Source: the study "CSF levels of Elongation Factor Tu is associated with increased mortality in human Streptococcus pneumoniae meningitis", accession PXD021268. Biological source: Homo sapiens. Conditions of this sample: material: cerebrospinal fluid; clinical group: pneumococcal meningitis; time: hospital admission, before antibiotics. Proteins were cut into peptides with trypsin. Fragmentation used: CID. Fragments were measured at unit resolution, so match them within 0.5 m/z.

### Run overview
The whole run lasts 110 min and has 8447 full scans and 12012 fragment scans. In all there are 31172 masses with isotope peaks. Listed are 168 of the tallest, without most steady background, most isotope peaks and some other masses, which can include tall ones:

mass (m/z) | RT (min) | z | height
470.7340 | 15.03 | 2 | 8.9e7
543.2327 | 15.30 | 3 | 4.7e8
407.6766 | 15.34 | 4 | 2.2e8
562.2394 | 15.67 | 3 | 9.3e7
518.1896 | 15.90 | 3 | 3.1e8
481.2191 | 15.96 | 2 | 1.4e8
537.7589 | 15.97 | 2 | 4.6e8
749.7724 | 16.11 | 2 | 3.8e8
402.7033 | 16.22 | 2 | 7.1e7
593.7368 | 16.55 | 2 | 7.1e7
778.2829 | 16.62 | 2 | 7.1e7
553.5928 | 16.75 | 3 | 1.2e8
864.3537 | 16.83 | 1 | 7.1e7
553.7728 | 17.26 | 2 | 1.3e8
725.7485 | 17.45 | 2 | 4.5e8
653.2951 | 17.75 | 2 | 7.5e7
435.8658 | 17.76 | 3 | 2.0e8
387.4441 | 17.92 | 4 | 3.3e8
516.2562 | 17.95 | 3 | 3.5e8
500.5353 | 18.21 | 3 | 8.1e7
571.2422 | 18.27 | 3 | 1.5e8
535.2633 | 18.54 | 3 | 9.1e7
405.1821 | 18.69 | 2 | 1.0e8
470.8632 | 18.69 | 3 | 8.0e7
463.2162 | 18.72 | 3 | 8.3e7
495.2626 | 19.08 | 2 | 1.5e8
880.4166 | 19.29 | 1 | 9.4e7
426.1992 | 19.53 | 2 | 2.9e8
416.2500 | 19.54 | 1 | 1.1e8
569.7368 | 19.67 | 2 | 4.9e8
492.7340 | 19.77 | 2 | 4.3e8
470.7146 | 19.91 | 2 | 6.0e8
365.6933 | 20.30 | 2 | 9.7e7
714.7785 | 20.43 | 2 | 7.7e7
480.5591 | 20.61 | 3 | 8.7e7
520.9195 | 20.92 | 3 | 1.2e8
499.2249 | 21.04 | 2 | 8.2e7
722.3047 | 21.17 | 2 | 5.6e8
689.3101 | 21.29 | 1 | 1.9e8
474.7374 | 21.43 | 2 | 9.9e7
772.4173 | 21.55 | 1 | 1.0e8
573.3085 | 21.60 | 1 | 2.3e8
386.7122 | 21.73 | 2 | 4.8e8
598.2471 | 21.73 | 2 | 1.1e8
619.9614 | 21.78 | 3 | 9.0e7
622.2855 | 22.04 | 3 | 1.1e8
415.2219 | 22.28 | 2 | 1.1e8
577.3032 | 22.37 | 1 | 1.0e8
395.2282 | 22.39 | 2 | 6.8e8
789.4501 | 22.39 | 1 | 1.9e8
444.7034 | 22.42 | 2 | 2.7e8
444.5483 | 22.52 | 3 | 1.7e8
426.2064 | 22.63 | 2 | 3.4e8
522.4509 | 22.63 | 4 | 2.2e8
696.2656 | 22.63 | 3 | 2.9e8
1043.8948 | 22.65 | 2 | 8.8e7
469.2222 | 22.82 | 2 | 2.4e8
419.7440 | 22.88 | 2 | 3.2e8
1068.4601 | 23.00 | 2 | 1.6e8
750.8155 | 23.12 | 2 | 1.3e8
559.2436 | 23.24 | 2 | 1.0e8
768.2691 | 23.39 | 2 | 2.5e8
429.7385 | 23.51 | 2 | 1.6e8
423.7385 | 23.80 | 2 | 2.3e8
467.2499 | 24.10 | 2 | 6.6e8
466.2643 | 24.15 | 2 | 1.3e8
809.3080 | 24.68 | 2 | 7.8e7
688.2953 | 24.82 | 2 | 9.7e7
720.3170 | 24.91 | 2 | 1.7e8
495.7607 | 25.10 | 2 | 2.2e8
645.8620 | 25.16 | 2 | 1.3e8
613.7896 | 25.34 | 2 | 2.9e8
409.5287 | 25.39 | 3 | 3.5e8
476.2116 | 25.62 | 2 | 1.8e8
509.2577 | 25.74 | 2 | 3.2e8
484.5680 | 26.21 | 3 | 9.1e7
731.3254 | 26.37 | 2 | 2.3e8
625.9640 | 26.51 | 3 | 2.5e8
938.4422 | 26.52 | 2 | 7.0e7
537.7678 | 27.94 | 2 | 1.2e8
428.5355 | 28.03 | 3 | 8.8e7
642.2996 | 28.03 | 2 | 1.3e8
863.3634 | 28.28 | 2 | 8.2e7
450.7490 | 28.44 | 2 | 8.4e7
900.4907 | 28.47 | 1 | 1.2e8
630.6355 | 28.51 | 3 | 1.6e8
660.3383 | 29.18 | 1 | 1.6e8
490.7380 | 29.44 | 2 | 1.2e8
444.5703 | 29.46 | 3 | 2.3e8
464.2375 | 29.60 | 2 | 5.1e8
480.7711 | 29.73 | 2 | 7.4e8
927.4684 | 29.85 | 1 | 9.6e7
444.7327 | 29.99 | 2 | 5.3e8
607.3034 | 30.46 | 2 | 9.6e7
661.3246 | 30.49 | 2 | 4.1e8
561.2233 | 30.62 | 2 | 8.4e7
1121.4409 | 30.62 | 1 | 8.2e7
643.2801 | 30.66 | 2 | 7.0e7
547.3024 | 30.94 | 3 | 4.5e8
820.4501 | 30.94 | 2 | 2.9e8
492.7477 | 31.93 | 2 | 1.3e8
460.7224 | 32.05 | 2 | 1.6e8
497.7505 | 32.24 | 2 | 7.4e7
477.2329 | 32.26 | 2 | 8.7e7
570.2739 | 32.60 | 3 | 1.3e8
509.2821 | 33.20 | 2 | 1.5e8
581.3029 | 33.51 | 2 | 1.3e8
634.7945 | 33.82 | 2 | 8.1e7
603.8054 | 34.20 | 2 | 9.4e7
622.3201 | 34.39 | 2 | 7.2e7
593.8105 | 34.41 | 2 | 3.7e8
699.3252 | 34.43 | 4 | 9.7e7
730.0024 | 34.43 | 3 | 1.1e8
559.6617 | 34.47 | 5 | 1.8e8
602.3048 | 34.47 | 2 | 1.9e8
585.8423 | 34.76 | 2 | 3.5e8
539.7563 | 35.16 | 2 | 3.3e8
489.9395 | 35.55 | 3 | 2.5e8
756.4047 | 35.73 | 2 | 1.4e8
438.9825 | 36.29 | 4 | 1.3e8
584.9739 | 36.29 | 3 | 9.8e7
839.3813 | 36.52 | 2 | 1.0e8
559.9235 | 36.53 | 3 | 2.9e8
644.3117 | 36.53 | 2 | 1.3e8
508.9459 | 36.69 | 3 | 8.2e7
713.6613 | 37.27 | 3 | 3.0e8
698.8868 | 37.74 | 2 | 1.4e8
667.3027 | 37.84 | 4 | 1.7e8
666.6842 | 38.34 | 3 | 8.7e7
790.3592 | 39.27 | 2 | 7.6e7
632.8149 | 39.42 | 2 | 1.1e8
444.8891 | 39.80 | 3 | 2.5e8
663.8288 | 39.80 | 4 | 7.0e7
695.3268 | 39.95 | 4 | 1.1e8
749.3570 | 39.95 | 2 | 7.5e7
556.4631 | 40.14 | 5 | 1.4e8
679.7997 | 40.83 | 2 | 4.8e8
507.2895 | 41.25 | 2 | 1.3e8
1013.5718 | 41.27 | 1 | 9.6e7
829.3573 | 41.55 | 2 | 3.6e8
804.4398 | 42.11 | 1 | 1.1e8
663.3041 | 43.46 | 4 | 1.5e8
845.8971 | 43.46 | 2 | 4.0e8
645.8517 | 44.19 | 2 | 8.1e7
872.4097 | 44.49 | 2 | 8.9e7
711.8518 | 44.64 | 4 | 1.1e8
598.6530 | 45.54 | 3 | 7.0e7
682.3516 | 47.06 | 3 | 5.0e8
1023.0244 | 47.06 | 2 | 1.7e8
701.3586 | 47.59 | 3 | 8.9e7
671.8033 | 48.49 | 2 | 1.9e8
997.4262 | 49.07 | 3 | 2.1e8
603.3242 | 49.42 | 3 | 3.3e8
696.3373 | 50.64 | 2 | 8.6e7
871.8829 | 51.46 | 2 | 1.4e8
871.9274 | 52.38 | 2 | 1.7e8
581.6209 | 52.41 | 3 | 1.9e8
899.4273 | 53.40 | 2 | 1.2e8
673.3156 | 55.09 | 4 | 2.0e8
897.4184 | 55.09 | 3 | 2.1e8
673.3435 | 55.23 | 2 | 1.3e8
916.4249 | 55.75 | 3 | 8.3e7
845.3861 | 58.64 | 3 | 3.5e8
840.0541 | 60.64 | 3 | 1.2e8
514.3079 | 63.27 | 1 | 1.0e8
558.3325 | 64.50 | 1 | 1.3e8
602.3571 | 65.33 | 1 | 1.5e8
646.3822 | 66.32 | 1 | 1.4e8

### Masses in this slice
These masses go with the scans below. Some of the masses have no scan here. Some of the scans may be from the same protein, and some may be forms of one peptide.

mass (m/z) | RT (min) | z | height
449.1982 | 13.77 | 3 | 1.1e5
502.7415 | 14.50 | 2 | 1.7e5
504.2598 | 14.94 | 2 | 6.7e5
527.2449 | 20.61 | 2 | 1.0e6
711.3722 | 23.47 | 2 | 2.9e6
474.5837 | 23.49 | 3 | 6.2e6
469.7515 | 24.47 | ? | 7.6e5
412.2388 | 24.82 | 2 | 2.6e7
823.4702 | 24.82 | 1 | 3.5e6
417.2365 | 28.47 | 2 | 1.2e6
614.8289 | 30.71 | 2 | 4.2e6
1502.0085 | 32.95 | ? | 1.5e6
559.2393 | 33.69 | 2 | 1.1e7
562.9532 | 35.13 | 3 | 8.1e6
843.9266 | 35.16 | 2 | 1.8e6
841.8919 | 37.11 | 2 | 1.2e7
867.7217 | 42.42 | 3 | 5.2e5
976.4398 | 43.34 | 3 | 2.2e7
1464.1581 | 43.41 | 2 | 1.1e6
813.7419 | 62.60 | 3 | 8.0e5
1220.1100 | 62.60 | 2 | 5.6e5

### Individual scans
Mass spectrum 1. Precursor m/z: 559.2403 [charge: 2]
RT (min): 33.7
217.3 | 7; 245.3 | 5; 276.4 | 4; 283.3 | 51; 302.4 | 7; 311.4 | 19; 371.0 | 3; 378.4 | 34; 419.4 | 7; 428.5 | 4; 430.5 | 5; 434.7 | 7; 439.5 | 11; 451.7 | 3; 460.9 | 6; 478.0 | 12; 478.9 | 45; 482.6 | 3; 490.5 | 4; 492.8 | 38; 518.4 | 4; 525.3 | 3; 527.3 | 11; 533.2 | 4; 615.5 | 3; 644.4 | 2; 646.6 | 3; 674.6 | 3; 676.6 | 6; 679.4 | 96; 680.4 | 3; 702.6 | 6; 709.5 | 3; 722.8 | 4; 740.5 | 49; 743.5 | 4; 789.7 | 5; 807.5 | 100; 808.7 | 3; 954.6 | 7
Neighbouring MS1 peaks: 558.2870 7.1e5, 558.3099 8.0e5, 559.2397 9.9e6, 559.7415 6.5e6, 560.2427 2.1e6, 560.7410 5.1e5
Annotation:
y7 807.5
y6 679.4
a2 283.3
b6 740.5
b8²⁺ 492.8
y3 378.4
b2 311.4
y8²⁺ 478.0
b3 439.5
y8 954.6
b4-H2O 518.4
y7 M+1 808.7
y6 M+1 680.4
y4 525.3
Proposed peptide: YFKPGM[+15.9949]PFD
Posterior probability: 98%

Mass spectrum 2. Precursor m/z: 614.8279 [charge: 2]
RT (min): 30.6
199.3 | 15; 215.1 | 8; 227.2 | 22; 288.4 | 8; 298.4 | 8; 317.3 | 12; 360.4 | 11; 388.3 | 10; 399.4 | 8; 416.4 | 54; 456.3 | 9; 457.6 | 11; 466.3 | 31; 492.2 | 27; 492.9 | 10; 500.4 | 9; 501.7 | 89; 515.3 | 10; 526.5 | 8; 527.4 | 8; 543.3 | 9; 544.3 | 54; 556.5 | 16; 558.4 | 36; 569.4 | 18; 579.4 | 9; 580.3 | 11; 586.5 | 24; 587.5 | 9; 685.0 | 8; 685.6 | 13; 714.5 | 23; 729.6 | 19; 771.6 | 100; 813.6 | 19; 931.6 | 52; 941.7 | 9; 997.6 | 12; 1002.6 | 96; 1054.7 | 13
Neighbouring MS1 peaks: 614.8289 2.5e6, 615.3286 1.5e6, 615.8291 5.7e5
Annotation:
y8 771.6
y10 1002.6
y10²⁺ 501.7
y4 416.4
y5 544.3
y9 931.6
y11²⁺ 558.4
y9²⁺ 466.3
y7 714.5
b2 227.2
b8 813.6
a2 199.3
b11 1054.7
b5 515.3
b10 941.7
y2 288.4
y5-H2O 526.5
y4-NH3 399.4
b3 298.4
Proposed peptide: LLAC[+57.0215]GVAQGALR
Posterior probability: 98%

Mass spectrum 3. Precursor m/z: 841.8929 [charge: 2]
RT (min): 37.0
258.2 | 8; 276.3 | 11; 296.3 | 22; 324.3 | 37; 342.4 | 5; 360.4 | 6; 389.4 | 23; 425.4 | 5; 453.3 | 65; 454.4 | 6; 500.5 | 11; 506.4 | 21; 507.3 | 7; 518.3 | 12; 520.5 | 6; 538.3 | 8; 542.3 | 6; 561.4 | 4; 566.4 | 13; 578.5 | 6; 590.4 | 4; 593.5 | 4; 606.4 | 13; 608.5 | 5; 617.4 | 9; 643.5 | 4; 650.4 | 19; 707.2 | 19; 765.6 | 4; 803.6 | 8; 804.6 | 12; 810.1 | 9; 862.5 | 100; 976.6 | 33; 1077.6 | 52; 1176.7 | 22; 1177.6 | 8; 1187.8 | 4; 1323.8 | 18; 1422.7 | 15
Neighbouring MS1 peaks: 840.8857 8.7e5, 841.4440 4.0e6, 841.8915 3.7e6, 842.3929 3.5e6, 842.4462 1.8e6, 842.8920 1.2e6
Annotation:
y8 862.5
y10 1077.6
y9 976.6
y11 1176.7
y4 506.4
y6 650.4
y12 1323.8
y13 1422.7
b5 606.4
b7-NH3 804.6
b11 1177.6
b7-H2O 803.6
b4 507.3
b3 360.4
a5 578.5
b3-H2O 342.4
y7 765.6
y5 593.5
Proposed peptide: LM[+15.9949]VFVTNPDGSPAYR
Posterior probability: 99%

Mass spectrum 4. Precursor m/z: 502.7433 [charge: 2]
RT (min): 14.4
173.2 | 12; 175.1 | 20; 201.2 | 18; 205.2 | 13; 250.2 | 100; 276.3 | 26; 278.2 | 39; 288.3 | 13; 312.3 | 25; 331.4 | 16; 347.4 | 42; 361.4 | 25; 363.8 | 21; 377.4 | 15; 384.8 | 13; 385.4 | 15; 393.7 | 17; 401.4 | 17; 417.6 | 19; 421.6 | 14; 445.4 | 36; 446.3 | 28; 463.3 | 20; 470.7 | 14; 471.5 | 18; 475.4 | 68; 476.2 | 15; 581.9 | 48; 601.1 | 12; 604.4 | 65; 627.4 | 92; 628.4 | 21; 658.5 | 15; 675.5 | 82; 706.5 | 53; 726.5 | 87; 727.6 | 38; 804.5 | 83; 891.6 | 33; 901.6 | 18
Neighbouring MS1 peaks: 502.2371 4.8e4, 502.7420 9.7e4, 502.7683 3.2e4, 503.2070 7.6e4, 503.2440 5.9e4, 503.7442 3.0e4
Annotation:
y7 804.5
y6 675.5
y4 475.4
y5 604.4
y3 347.4
y8 891.6
y2 276.3
b3-H2O 312.3
y1 175.1
b2 201.2
b4 401.4
b6 658.5
a2 173.2
Proposed peptide: LSEAEQATR
Posterior probability: 99%

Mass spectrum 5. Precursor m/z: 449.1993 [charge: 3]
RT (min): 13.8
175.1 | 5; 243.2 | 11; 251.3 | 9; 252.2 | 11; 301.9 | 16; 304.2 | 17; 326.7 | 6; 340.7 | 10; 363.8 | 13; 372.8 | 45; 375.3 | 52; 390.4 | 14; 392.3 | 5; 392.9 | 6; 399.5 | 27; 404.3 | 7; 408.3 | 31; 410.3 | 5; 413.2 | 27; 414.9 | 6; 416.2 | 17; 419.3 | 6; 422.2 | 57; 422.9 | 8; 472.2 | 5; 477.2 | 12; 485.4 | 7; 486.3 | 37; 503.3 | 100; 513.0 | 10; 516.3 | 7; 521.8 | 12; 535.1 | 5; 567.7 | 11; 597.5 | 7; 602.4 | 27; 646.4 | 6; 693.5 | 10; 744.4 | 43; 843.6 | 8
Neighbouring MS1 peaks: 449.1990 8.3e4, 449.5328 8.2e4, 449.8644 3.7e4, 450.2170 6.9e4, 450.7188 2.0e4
Annotation:
y4 503.3
b8²⁺ 422.2
y3 375.3
b7²⁺ 372.8
b7 744.4
b9²⁺ 486.3
y5 602.4
b8-H2O²⁺ 413.2
y2 304.2
y5²⁺ 301.9
b7-H2O²⁺ 363.8
b9-H2O²⁺ 477.2
b10²⁺ 521.8
y4²⁺ 252.2
b10-H2O²⁺ 513.0
b2 251.3
b8 843.6
b6 597.5
y4-H2O 485.4
y1 175.1
Proposed peptide: LHSGSDM[+15.9949]VQAER
Posterior probability: 99%

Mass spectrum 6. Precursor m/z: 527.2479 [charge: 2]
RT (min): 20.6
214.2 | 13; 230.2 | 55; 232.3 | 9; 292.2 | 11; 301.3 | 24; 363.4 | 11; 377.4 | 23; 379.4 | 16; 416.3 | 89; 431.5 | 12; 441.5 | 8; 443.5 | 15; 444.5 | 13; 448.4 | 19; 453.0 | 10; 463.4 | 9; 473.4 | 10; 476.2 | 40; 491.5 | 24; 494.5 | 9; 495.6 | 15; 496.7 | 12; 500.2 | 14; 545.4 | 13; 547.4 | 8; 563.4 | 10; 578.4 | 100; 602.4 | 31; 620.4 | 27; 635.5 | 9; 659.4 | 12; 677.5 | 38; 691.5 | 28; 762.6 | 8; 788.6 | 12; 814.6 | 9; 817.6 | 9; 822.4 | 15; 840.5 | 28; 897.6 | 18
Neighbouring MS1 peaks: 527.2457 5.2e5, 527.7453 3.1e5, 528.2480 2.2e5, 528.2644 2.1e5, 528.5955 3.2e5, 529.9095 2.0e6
Annotation:
y5 578.4
b5 476.2
y6 691.5
b8 822.4
y2-H2O 214.2
b3 292.2
b4 363.4
y8²⁺ 463.4
y2 232.3
y7 762.6
b6 547.4
Proposed peptide: AGYALAQM[+15.9949]GR
Posterior probability: 99%

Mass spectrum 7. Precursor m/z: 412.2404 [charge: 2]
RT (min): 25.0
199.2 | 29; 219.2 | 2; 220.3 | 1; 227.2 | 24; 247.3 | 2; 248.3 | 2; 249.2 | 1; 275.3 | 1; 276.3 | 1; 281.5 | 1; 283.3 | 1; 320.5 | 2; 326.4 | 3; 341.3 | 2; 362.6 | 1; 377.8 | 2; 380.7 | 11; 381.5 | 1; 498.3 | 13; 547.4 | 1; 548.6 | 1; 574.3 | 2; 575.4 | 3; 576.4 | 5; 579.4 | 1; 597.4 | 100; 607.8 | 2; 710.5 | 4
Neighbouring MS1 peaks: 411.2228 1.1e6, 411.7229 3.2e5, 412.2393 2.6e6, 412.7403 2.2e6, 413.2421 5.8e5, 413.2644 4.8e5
Annotation:
y5 597.4
a2 199.2
b2 227.2
y4 498.3
b5 576.4
y6 710.5
b3 326.4
Proposed peptide: LLVSYTK
Posterior probability: 95%

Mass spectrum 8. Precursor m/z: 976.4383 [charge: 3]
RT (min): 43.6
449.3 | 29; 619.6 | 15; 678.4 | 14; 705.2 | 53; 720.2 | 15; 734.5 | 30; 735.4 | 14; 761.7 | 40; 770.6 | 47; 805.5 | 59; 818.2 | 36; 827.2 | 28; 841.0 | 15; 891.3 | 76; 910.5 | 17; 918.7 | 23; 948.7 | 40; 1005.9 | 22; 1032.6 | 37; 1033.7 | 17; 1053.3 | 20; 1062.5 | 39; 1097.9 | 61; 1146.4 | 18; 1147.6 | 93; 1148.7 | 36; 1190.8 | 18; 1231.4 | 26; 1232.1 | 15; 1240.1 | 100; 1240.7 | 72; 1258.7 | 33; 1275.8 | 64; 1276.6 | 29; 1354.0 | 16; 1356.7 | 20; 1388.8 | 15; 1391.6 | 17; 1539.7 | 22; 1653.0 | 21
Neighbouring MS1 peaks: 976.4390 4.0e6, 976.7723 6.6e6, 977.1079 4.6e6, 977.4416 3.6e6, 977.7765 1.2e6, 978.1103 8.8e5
Annotation:
b24²⁺ 1240.1
y11 1147.6
b17²⁺ 891.3
y12 or b25²⁺ 1275.8
b21²⁺ 1097.9
y8 805.5
b15²⁺ 770.6
b15-H2O²⁺ 761.7
b18²⁺ 948.7
b20²⁺ 1062.5
y10 1032.6
b16-H2O²⁺ 818.2
y11 M+1 1148.7
y12-NH3 1258.7
y7 734.5
y4 449.3
b16²⁺ 827.2
b24-H2O²⁺ 1231.4
y9 918.7
b19²⁺ 1005.9
b15 1539.7
b16 1653.0
b20-H2O²⁺ 1053.3
b22-H2O²⁺ 1146.4
b23²⁺ 1190.8
y10 M+1 1033.7
b27²⁺ 1391.6
y17²⁺ 910.5
y6 619.6
y13 1388.8
y7 M+1 735.4
b13²⁺ 678.4
Proposed peptide: TPGAVNAC[+57.0215]HLSC[+57.0215]SALLQDNIADAVAC[+57.0215]AK
Posterior probability: 90%

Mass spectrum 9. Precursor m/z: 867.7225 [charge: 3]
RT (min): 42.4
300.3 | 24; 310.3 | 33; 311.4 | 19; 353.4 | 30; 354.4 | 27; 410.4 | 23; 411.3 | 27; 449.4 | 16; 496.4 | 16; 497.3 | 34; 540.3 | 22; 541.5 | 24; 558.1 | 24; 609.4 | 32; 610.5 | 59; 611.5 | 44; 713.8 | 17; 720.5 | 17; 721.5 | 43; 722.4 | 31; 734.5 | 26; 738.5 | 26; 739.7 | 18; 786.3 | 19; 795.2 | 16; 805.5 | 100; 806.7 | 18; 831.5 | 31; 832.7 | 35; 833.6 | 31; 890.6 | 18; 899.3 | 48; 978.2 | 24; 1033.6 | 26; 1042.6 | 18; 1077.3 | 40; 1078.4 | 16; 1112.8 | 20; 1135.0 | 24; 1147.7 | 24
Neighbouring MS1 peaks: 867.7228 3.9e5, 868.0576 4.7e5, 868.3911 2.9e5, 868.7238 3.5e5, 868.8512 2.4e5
Against scan 8, the neutral mass is about 326.15 Da lighter. Shared peaks include that scan's y4, y7, y8 and y11. Moved by the same mass, divided by the ion's charge: that scan's b20²⁺ to 899.3 (b16²⁺ here), b24²⁺ to 1077.3 (b20²⁺ here).
Annotation:
y8 805.5
b16²⁺ 899.3
b20²⁺ 1077.3
y6²⁺ 310.3
y7 734.5
y11 1147.7
b21²⁺ 1112.8
y8 M+1 806.7
y4 449.4
Proposed peptide: VNAC[+57.0215]HLSC[+57.0215]SALLQDNIADAVAC[+57.0215]AK
Posterior probability: 90%

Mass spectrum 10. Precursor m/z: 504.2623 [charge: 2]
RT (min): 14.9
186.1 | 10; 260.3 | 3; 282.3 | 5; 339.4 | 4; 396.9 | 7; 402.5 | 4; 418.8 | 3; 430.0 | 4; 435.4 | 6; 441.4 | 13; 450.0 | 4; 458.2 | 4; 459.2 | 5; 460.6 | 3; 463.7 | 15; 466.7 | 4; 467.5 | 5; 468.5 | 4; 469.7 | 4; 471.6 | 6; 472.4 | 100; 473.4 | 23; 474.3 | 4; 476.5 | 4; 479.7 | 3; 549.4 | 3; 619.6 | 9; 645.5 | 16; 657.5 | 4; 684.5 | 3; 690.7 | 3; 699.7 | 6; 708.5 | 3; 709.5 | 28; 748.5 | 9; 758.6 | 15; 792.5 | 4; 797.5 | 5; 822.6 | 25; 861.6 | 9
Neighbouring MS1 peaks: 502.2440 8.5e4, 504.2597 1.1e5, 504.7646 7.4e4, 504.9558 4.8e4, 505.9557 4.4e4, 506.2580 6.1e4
Annotation:
y6 709.5
y7 822.6
b3-H2O 441.4
b1 186.1
b6 748.5
b7 861.6
b2-NH3 282.3
b3 459.2
y4 402.5
y5 549.4
y2 260.3
Proposed peptide: [+57.0215]-KLC[+57.0215]M[+15.9949]AALK
Posterior probability: 80%
Could also be: K[+57.0215]LC[+57.0215]M[+15.9949]AALK [10%]

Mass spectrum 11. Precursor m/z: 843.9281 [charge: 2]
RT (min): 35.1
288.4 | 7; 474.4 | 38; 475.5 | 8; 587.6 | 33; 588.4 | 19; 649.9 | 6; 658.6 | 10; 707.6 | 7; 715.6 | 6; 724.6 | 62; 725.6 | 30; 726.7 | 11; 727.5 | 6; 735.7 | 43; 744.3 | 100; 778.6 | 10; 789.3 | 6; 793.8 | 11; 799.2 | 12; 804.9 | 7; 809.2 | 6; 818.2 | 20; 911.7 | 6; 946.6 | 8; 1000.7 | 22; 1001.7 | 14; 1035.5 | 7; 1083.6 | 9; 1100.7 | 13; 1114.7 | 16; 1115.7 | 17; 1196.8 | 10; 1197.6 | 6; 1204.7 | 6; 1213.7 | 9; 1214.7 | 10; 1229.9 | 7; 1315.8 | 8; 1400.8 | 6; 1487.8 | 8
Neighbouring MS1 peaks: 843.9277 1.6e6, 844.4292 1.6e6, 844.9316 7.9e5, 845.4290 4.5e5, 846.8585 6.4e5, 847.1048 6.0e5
Annotation:
y13²⁺ 744.3
y6 724.6
y4 474.4
y5 587.6
y6 M+1 725.6
y8 1000.7
y9 1114.7
y8 M+1 1001.7
b10 1100.7
y14²⁺ 793.8
y11²⁺ 658.6
b11-NH3 1196.8
b10-NH3 1083.6
b11 1213.7
y4 M+1 475.5
b9-NH3 946.6
y11 1315.8
y2 288.4
y6-NH3 707.6
y12²⁺ 715.6
Proposed peptide: TVGNSNNYLHLSVLR
Posterior probability: 99%

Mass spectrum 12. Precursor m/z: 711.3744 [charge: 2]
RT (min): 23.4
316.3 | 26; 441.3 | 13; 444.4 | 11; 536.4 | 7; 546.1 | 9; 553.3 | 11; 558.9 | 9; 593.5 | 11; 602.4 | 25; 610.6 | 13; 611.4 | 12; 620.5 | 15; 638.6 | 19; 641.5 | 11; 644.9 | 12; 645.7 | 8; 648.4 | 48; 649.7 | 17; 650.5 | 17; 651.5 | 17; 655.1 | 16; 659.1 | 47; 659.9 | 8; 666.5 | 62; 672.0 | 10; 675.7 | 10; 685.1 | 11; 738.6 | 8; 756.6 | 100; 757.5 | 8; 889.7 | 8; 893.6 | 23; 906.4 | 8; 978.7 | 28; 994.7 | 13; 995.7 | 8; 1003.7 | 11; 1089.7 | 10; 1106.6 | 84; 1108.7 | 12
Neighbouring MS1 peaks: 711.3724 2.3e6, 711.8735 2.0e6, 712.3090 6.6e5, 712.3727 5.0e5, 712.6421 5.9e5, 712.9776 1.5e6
Annotation:
y7 756.6
b10 1106.6
b6 666.5
b6-H2O 648.4
b12²⁺ 659.1
b9 978.7
y3 316.3
b11²⁺ or y11-H2O²⁺ 602.4
y8 893.6
y12²⁺ 655.1
y9 994.7
y10 1108.7
y4 444.4
y6-H2O 641.5
b10-NH3 1089.7
y9 M+1 995.7
y7 M+1 757.5
Proposed peptide: LSINTHPSQKPLS
Posterior probability: 99%

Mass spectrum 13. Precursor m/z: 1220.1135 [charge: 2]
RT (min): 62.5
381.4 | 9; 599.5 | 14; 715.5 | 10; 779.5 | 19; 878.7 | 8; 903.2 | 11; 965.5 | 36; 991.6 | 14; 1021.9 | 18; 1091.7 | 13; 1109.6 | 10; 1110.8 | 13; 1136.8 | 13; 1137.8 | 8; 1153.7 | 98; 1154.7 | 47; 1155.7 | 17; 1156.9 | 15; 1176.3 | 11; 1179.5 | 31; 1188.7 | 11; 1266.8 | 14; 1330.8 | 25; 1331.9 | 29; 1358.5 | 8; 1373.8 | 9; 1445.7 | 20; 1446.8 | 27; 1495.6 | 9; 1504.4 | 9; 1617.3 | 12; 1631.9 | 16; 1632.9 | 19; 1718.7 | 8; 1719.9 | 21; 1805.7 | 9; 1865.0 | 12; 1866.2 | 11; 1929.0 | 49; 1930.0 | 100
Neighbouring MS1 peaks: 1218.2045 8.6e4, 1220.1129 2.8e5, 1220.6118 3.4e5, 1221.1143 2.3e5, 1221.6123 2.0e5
Annotation:
y16 1929.0
y11 1330.8
y12 1445.7
y6 779.5
y17²⁺ 1021.9
y13 1631.9
y8 991.6
b10-H2O 1091.7
b10 1109.6
b4-NH3 381.4
y7 878.7
y14 1718.7
Proposed peptide: QLGVLPLSWDIPELVNM[+15.9949]GQWK
Posterior probability: 98%

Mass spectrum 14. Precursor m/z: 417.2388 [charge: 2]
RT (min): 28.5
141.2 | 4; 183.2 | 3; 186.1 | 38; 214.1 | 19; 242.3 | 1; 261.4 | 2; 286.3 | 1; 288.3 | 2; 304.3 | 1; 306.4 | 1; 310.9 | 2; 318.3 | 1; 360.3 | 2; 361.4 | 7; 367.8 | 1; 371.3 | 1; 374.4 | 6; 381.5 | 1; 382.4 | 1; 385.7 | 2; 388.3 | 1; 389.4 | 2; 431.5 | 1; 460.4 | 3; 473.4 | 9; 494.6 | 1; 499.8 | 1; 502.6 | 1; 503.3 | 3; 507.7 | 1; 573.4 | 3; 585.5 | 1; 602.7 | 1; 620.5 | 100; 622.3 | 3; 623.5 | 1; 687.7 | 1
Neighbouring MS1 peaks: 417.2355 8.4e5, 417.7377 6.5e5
Annotation:
y5 620.5
a2 186.1
b2 214.1
y4 473.4
b3 361.4
y3 374.4
b4 460.4
b5 573.4
y6²⁺ 360.3
y2 261.4
y5²⁺ 310.9
Proposed peptide: [+57.0215]-GVFVLNK
Posterior probability: 70%
Could also be: another sequence or form [30%]

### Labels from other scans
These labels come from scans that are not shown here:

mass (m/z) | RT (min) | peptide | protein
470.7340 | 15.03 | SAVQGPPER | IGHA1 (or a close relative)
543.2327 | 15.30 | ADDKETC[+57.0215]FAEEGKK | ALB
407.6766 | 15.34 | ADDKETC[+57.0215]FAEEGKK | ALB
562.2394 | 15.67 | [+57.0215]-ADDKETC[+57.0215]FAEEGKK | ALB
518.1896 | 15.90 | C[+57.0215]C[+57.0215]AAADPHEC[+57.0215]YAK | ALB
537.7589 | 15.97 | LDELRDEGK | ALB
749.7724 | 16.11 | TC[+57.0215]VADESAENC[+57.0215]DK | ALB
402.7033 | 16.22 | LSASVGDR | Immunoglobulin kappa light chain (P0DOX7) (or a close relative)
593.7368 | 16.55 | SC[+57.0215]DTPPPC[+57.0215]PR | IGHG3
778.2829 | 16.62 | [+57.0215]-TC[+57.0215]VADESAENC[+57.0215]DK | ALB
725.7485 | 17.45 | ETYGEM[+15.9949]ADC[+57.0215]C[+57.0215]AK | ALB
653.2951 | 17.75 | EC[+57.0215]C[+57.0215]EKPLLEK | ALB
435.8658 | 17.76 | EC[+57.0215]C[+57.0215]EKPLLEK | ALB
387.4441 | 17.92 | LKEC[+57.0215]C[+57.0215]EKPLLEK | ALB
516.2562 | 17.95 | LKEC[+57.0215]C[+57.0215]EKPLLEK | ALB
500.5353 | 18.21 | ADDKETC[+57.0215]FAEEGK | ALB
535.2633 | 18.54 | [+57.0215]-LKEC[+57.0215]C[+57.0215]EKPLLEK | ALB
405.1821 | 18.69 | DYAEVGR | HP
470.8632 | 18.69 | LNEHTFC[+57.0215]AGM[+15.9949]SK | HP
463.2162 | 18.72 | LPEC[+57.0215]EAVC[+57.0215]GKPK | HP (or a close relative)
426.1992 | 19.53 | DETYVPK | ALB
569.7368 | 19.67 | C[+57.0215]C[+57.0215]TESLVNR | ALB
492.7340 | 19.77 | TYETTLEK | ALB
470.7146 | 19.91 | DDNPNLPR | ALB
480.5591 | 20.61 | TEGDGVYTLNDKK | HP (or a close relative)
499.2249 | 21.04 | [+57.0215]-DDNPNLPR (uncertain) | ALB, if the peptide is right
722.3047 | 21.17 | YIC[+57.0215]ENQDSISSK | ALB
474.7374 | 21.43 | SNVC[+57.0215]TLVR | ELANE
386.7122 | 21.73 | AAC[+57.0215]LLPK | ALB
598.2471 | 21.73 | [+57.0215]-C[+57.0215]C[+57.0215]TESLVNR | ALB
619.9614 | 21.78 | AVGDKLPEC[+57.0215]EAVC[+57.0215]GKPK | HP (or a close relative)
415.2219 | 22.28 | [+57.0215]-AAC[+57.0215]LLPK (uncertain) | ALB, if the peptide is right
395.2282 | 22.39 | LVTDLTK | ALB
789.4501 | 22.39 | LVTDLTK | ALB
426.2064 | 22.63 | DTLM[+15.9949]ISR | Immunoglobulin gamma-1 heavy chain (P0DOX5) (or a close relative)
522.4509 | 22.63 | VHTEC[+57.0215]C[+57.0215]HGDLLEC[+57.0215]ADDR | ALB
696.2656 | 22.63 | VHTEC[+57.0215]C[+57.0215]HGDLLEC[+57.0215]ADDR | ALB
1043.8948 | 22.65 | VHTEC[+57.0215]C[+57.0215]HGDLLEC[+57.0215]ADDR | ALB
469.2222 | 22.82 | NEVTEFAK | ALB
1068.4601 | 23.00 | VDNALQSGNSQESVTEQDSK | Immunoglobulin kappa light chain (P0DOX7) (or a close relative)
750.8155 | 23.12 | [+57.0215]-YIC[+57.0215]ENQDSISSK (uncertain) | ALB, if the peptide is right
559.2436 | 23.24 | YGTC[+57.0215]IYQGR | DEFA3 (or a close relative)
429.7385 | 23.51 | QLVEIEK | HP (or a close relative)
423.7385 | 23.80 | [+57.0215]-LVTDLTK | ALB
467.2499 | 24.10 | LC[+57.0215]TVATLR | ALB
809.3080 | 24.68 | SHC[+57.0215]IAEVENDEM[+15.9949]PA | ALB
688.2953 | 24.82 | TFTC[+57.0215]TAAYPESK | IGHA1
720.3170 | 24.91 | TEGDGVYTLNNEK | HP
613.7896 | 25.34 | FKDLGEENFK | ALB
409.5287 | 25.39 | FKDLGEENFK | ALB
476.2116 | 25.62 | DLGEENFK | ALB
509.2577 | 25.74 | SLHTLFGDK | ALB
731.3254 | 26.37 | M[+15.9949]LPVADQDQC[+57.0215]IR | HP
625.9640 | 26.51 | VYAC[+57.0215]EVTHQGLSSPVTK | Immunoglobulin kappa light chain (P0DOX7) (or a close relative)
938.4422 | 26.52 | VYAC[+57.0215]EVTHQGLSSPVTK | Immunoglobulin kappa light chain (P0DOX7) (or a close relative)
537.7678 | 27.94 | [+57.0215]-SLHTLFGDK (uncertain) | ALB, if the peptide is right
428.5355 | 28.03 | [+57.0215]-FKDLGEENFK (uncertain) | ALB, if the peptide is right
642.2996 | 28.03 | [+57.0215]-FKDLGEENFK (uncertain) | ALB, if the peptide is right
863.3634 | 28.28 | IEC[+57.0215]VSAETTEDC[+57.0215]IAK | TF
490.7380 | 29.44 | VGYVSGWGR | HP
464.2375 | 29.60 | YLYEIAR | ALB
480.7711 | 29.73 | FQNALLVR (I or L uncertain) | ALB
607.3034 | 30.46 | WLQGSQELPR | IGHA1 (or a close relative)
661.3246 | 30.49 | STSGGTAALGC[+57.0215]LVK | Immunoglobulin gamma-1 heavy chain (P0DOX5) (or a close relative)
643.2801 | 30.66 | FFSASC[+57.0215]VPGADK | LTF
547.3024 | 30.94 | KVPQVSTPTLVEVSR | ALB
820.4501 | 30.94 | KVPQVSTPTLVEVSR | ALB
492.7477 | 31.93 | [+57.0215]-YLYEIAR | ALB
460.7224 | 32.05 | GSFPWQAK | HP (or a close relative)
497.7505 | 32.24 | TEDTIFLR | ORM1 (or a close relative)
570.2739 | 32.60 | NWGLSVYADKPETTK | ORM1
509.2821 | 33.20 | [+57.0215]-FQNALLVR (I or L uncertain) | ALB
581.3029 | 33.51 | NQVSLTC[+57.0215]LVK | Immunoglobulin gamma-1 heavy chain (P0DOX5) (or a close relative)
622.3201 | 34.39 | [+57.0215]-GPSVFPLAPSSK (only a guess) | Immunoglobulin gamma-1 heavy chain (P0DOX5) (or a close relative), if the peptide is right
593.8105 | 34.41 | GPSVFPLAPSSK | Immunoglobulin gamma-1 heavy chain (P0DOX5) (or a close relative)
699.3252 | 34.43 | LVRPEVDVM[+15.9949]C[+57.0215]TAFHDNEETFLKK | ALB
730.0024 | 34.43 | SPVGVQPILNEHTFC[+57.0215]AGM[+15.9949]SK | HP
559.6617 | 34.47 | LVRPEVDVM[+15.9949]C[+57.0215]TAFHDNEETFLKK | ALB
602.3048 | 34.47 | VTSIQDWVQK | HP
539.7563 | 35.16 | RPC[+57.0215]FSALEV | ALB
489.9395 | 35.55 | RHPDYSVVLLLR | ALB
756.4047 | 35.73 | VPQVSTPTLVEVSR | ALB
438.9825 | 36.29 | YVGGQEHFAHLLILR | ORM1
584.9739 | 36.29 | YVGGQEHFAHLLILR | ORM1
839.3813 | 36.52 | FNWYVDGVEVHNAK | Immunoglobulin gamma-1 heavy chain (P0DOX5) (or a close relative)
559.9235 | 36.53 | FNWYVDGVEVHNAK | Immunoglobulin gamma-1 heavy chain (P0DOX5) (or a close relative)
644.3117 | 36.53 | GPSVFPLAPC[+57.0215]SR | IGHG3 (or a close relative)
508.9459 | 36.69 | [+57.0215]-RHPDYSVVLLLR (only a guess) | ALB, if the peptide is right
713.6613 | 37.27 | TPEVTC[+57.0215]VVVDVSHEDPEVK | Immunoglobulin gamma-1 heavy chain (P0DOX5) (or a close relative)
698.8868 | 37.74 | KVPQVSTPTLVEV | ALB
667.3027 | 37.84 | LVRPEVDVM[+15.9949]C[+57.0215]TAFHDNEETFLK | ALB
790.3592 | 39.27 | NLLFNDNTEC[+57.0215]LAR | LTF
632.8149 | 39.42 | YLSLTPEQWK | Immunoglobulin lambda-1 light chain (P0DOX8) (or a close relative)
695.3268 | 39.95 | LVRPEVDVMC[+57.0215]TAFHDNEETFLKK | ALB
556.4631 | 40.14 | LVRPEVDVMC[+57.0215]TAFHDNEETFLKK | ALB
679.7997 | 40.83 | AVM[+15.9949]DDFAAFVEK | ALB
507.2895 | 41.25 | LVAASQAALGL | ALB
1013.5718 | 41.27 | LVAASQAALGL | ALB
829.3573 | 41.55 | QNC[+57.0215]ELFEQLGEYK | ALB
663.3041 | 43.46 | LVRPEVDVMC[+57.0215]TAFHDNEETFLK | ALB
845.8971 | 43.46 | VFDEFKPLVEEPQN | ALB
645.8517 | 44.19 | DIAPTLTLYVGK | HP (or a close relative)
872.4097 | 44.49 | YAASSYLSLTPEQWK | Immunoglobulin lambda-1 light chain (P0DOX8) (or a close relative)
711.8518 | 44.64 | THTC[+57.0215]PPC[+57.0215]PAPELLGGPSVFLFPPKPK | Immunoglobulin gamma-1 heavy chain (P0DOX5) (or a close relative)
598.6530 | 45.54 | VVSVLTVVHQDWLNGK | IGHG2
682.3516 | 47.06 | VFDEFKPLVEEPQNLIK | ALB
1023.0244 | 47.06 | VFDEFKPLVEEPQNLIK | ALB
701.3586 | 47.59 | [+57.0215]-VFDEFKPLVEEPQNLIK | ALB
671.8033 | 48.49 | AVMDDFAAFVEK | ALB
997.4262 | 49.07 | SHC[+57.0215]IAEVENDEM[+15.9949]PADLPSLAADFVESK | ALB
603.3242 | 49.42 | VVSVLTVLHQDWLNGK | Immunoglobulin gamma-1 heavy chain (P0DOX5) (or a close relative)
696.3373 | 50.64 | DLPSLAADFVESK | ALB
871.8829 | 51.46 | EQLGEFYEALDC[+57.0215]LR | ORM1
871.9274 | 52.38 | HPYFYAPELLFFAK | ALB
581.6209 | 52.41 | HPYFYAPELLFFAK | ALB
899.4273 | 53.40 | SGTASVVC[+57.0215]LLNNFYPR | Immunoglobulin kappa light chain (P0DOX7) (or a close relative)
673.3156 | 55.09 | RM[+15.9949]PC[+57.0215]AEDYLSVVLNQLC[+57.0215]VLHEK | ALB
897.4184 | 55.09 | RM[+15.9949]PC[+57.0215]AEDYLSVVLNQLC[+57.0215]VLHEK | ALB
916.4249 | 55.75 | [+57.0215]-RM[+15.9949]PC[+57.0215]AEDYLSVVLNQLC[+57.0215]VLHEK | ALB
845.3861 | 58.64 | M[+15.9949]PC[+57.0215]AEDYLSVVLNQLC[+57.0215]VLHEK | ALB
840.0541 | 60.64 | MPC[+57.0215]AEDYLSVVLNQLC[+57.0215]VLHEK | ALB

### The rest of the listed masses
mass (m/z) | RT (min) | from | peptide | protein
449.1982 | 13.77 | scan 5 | LHSGSDM[+15.9949]VQAER | C3
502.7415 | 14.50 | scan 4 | LSEAEQATR | C3
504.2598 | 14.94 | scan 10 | [+57.0215]-KLC[+57.0215]M[+15.9949]AALK (site uncertain) | GC
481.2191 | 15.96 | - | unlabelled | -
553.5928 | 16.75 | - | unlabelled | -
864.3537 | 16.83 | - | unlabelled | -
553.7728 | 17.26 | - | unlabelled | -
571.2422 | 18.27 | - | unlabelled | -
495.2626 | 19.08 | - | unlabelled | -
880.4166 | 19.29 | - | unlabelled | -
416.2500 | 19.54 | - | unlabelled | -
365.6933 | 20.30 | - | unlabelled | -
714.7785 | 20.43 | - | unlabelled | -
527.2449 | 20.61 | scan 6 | AGYALAQM[+15.9949]GR | C3
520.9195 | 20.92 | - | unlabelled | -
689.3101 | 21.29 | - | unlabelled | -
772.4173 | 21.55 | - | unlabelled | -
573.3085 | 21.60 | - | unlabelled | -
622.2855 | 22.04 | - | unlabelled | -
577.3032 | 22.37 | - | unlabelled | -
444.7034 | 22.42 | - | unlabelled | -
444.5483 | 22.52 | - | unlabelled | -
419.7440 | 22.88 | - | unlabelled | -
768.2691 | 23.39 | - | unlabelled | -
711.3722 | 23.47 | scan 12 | LSINTHPSQKPLS | C3
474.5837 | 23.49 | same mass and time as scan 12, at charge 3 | LSINTHPSQKPLS | C3
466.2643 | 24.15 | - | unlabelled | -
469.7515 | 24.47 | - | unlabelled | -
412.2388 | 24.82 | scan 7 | LLVSYTK | GC
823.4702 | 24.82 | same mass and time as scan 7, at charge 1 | LLVSYTK | GC
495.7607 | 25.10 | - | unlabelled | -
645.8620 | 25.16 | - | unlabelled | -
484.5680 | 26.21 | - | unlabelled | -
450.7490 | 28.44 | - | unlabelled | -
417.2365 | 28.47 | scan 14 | [+57.0215]-GVFVLNK (uncertain) | C3, if the peptide is right
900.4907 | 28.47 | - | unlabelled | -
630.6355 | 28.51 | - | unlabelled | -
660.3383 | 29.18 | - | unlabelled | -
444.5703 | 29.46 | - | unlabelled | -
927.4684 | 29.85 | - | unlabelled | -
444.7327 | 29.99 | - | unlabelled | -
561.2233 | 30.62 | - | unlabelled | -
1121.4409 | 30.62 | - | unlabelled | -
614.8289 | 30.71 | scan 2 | LLAC[+57.0215]GVAQGALR | PGLYRP1
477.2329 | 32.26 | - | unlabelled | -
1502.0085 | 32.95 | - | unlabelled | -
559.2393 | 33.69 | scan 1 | YFKPGM[+15.9949]PFD | C3
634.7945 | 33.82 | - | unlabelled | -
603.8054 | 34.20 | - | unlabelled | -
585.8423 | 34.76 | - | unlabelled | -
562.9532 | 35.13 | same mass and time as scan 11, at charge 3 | TVGNSNNYLHLSVLR | C3
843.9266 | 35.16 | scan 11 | TVGNSNNYLHLSVLR | C3
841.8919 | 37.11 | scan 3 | LM[+15.9949]VFVTNPDGSPAYR | C3
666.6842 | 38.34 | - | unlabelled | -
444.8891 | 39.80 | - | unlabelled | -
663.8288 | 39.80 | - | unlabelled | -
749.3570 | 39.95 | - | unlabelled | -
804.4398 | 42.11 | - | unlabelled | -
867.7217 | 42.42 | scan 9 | VNAC[+57.0215]HLSC[+57.0215]SALLQDNIADAVAC[+57.0215]AK | LYZ
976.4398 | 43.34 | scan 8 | TPGAVNAC[+57.0215]HLSC[+57.0215]SALLQDNIADAVAC[+57.0215]AK | LYZ
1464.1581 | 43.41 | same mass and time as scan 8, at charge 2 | TPGAVNAC[+57.0215]HLSC[+57.0215]SALLQDNIADAVAC[+57.0215]AK | LYZ
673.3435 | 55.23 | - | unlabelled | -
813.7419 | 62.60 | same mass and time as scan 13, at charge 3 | QLGVLPLSWDIPELVNM[+15.9949]GQWK | C3
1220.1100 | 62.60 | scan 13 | QLGVLPLSWDIPELVNM[+15.9949]GQWK | C3
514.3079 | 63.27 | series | likely a PEG-type polymer or detergent, one of a series 44.026 Da apart in neutral mass | -
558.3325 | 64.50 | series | likely a PEG-type polymer or detergent, one of a series 44.026 Da apart in neutral mass | -
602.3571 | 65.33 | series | likely a PEG-type polymer or detergent, one of a series 44.026 Da apart in neutral mass | -
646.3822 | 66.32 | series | likely a PEG-type polymer or detergent, one of a series 44.026 Da apart in neutral mass | -

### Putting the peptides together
- Scans 1, 3, 4, 5, 6, 11, 12 and 13: 8 peptides of Complement C3 (C3, P01024). These scans cover residues 185-205, 332-343, 363-386, 409-421, 431-439, 448-462 and 1192-1201 of its 1663 residues. Scan 14 may belong here too.
- Scans 7 and 10: 2 peptides of Vitamin D-binding protein (GC, P02774). These scans cover residues 120-127 and 174-180 of its 474 residues.
- Scans 8 and 9: 2 peptides of Lysozyme C (LYZ, P61626). These scans cover residues 88-115 of its 148 residues.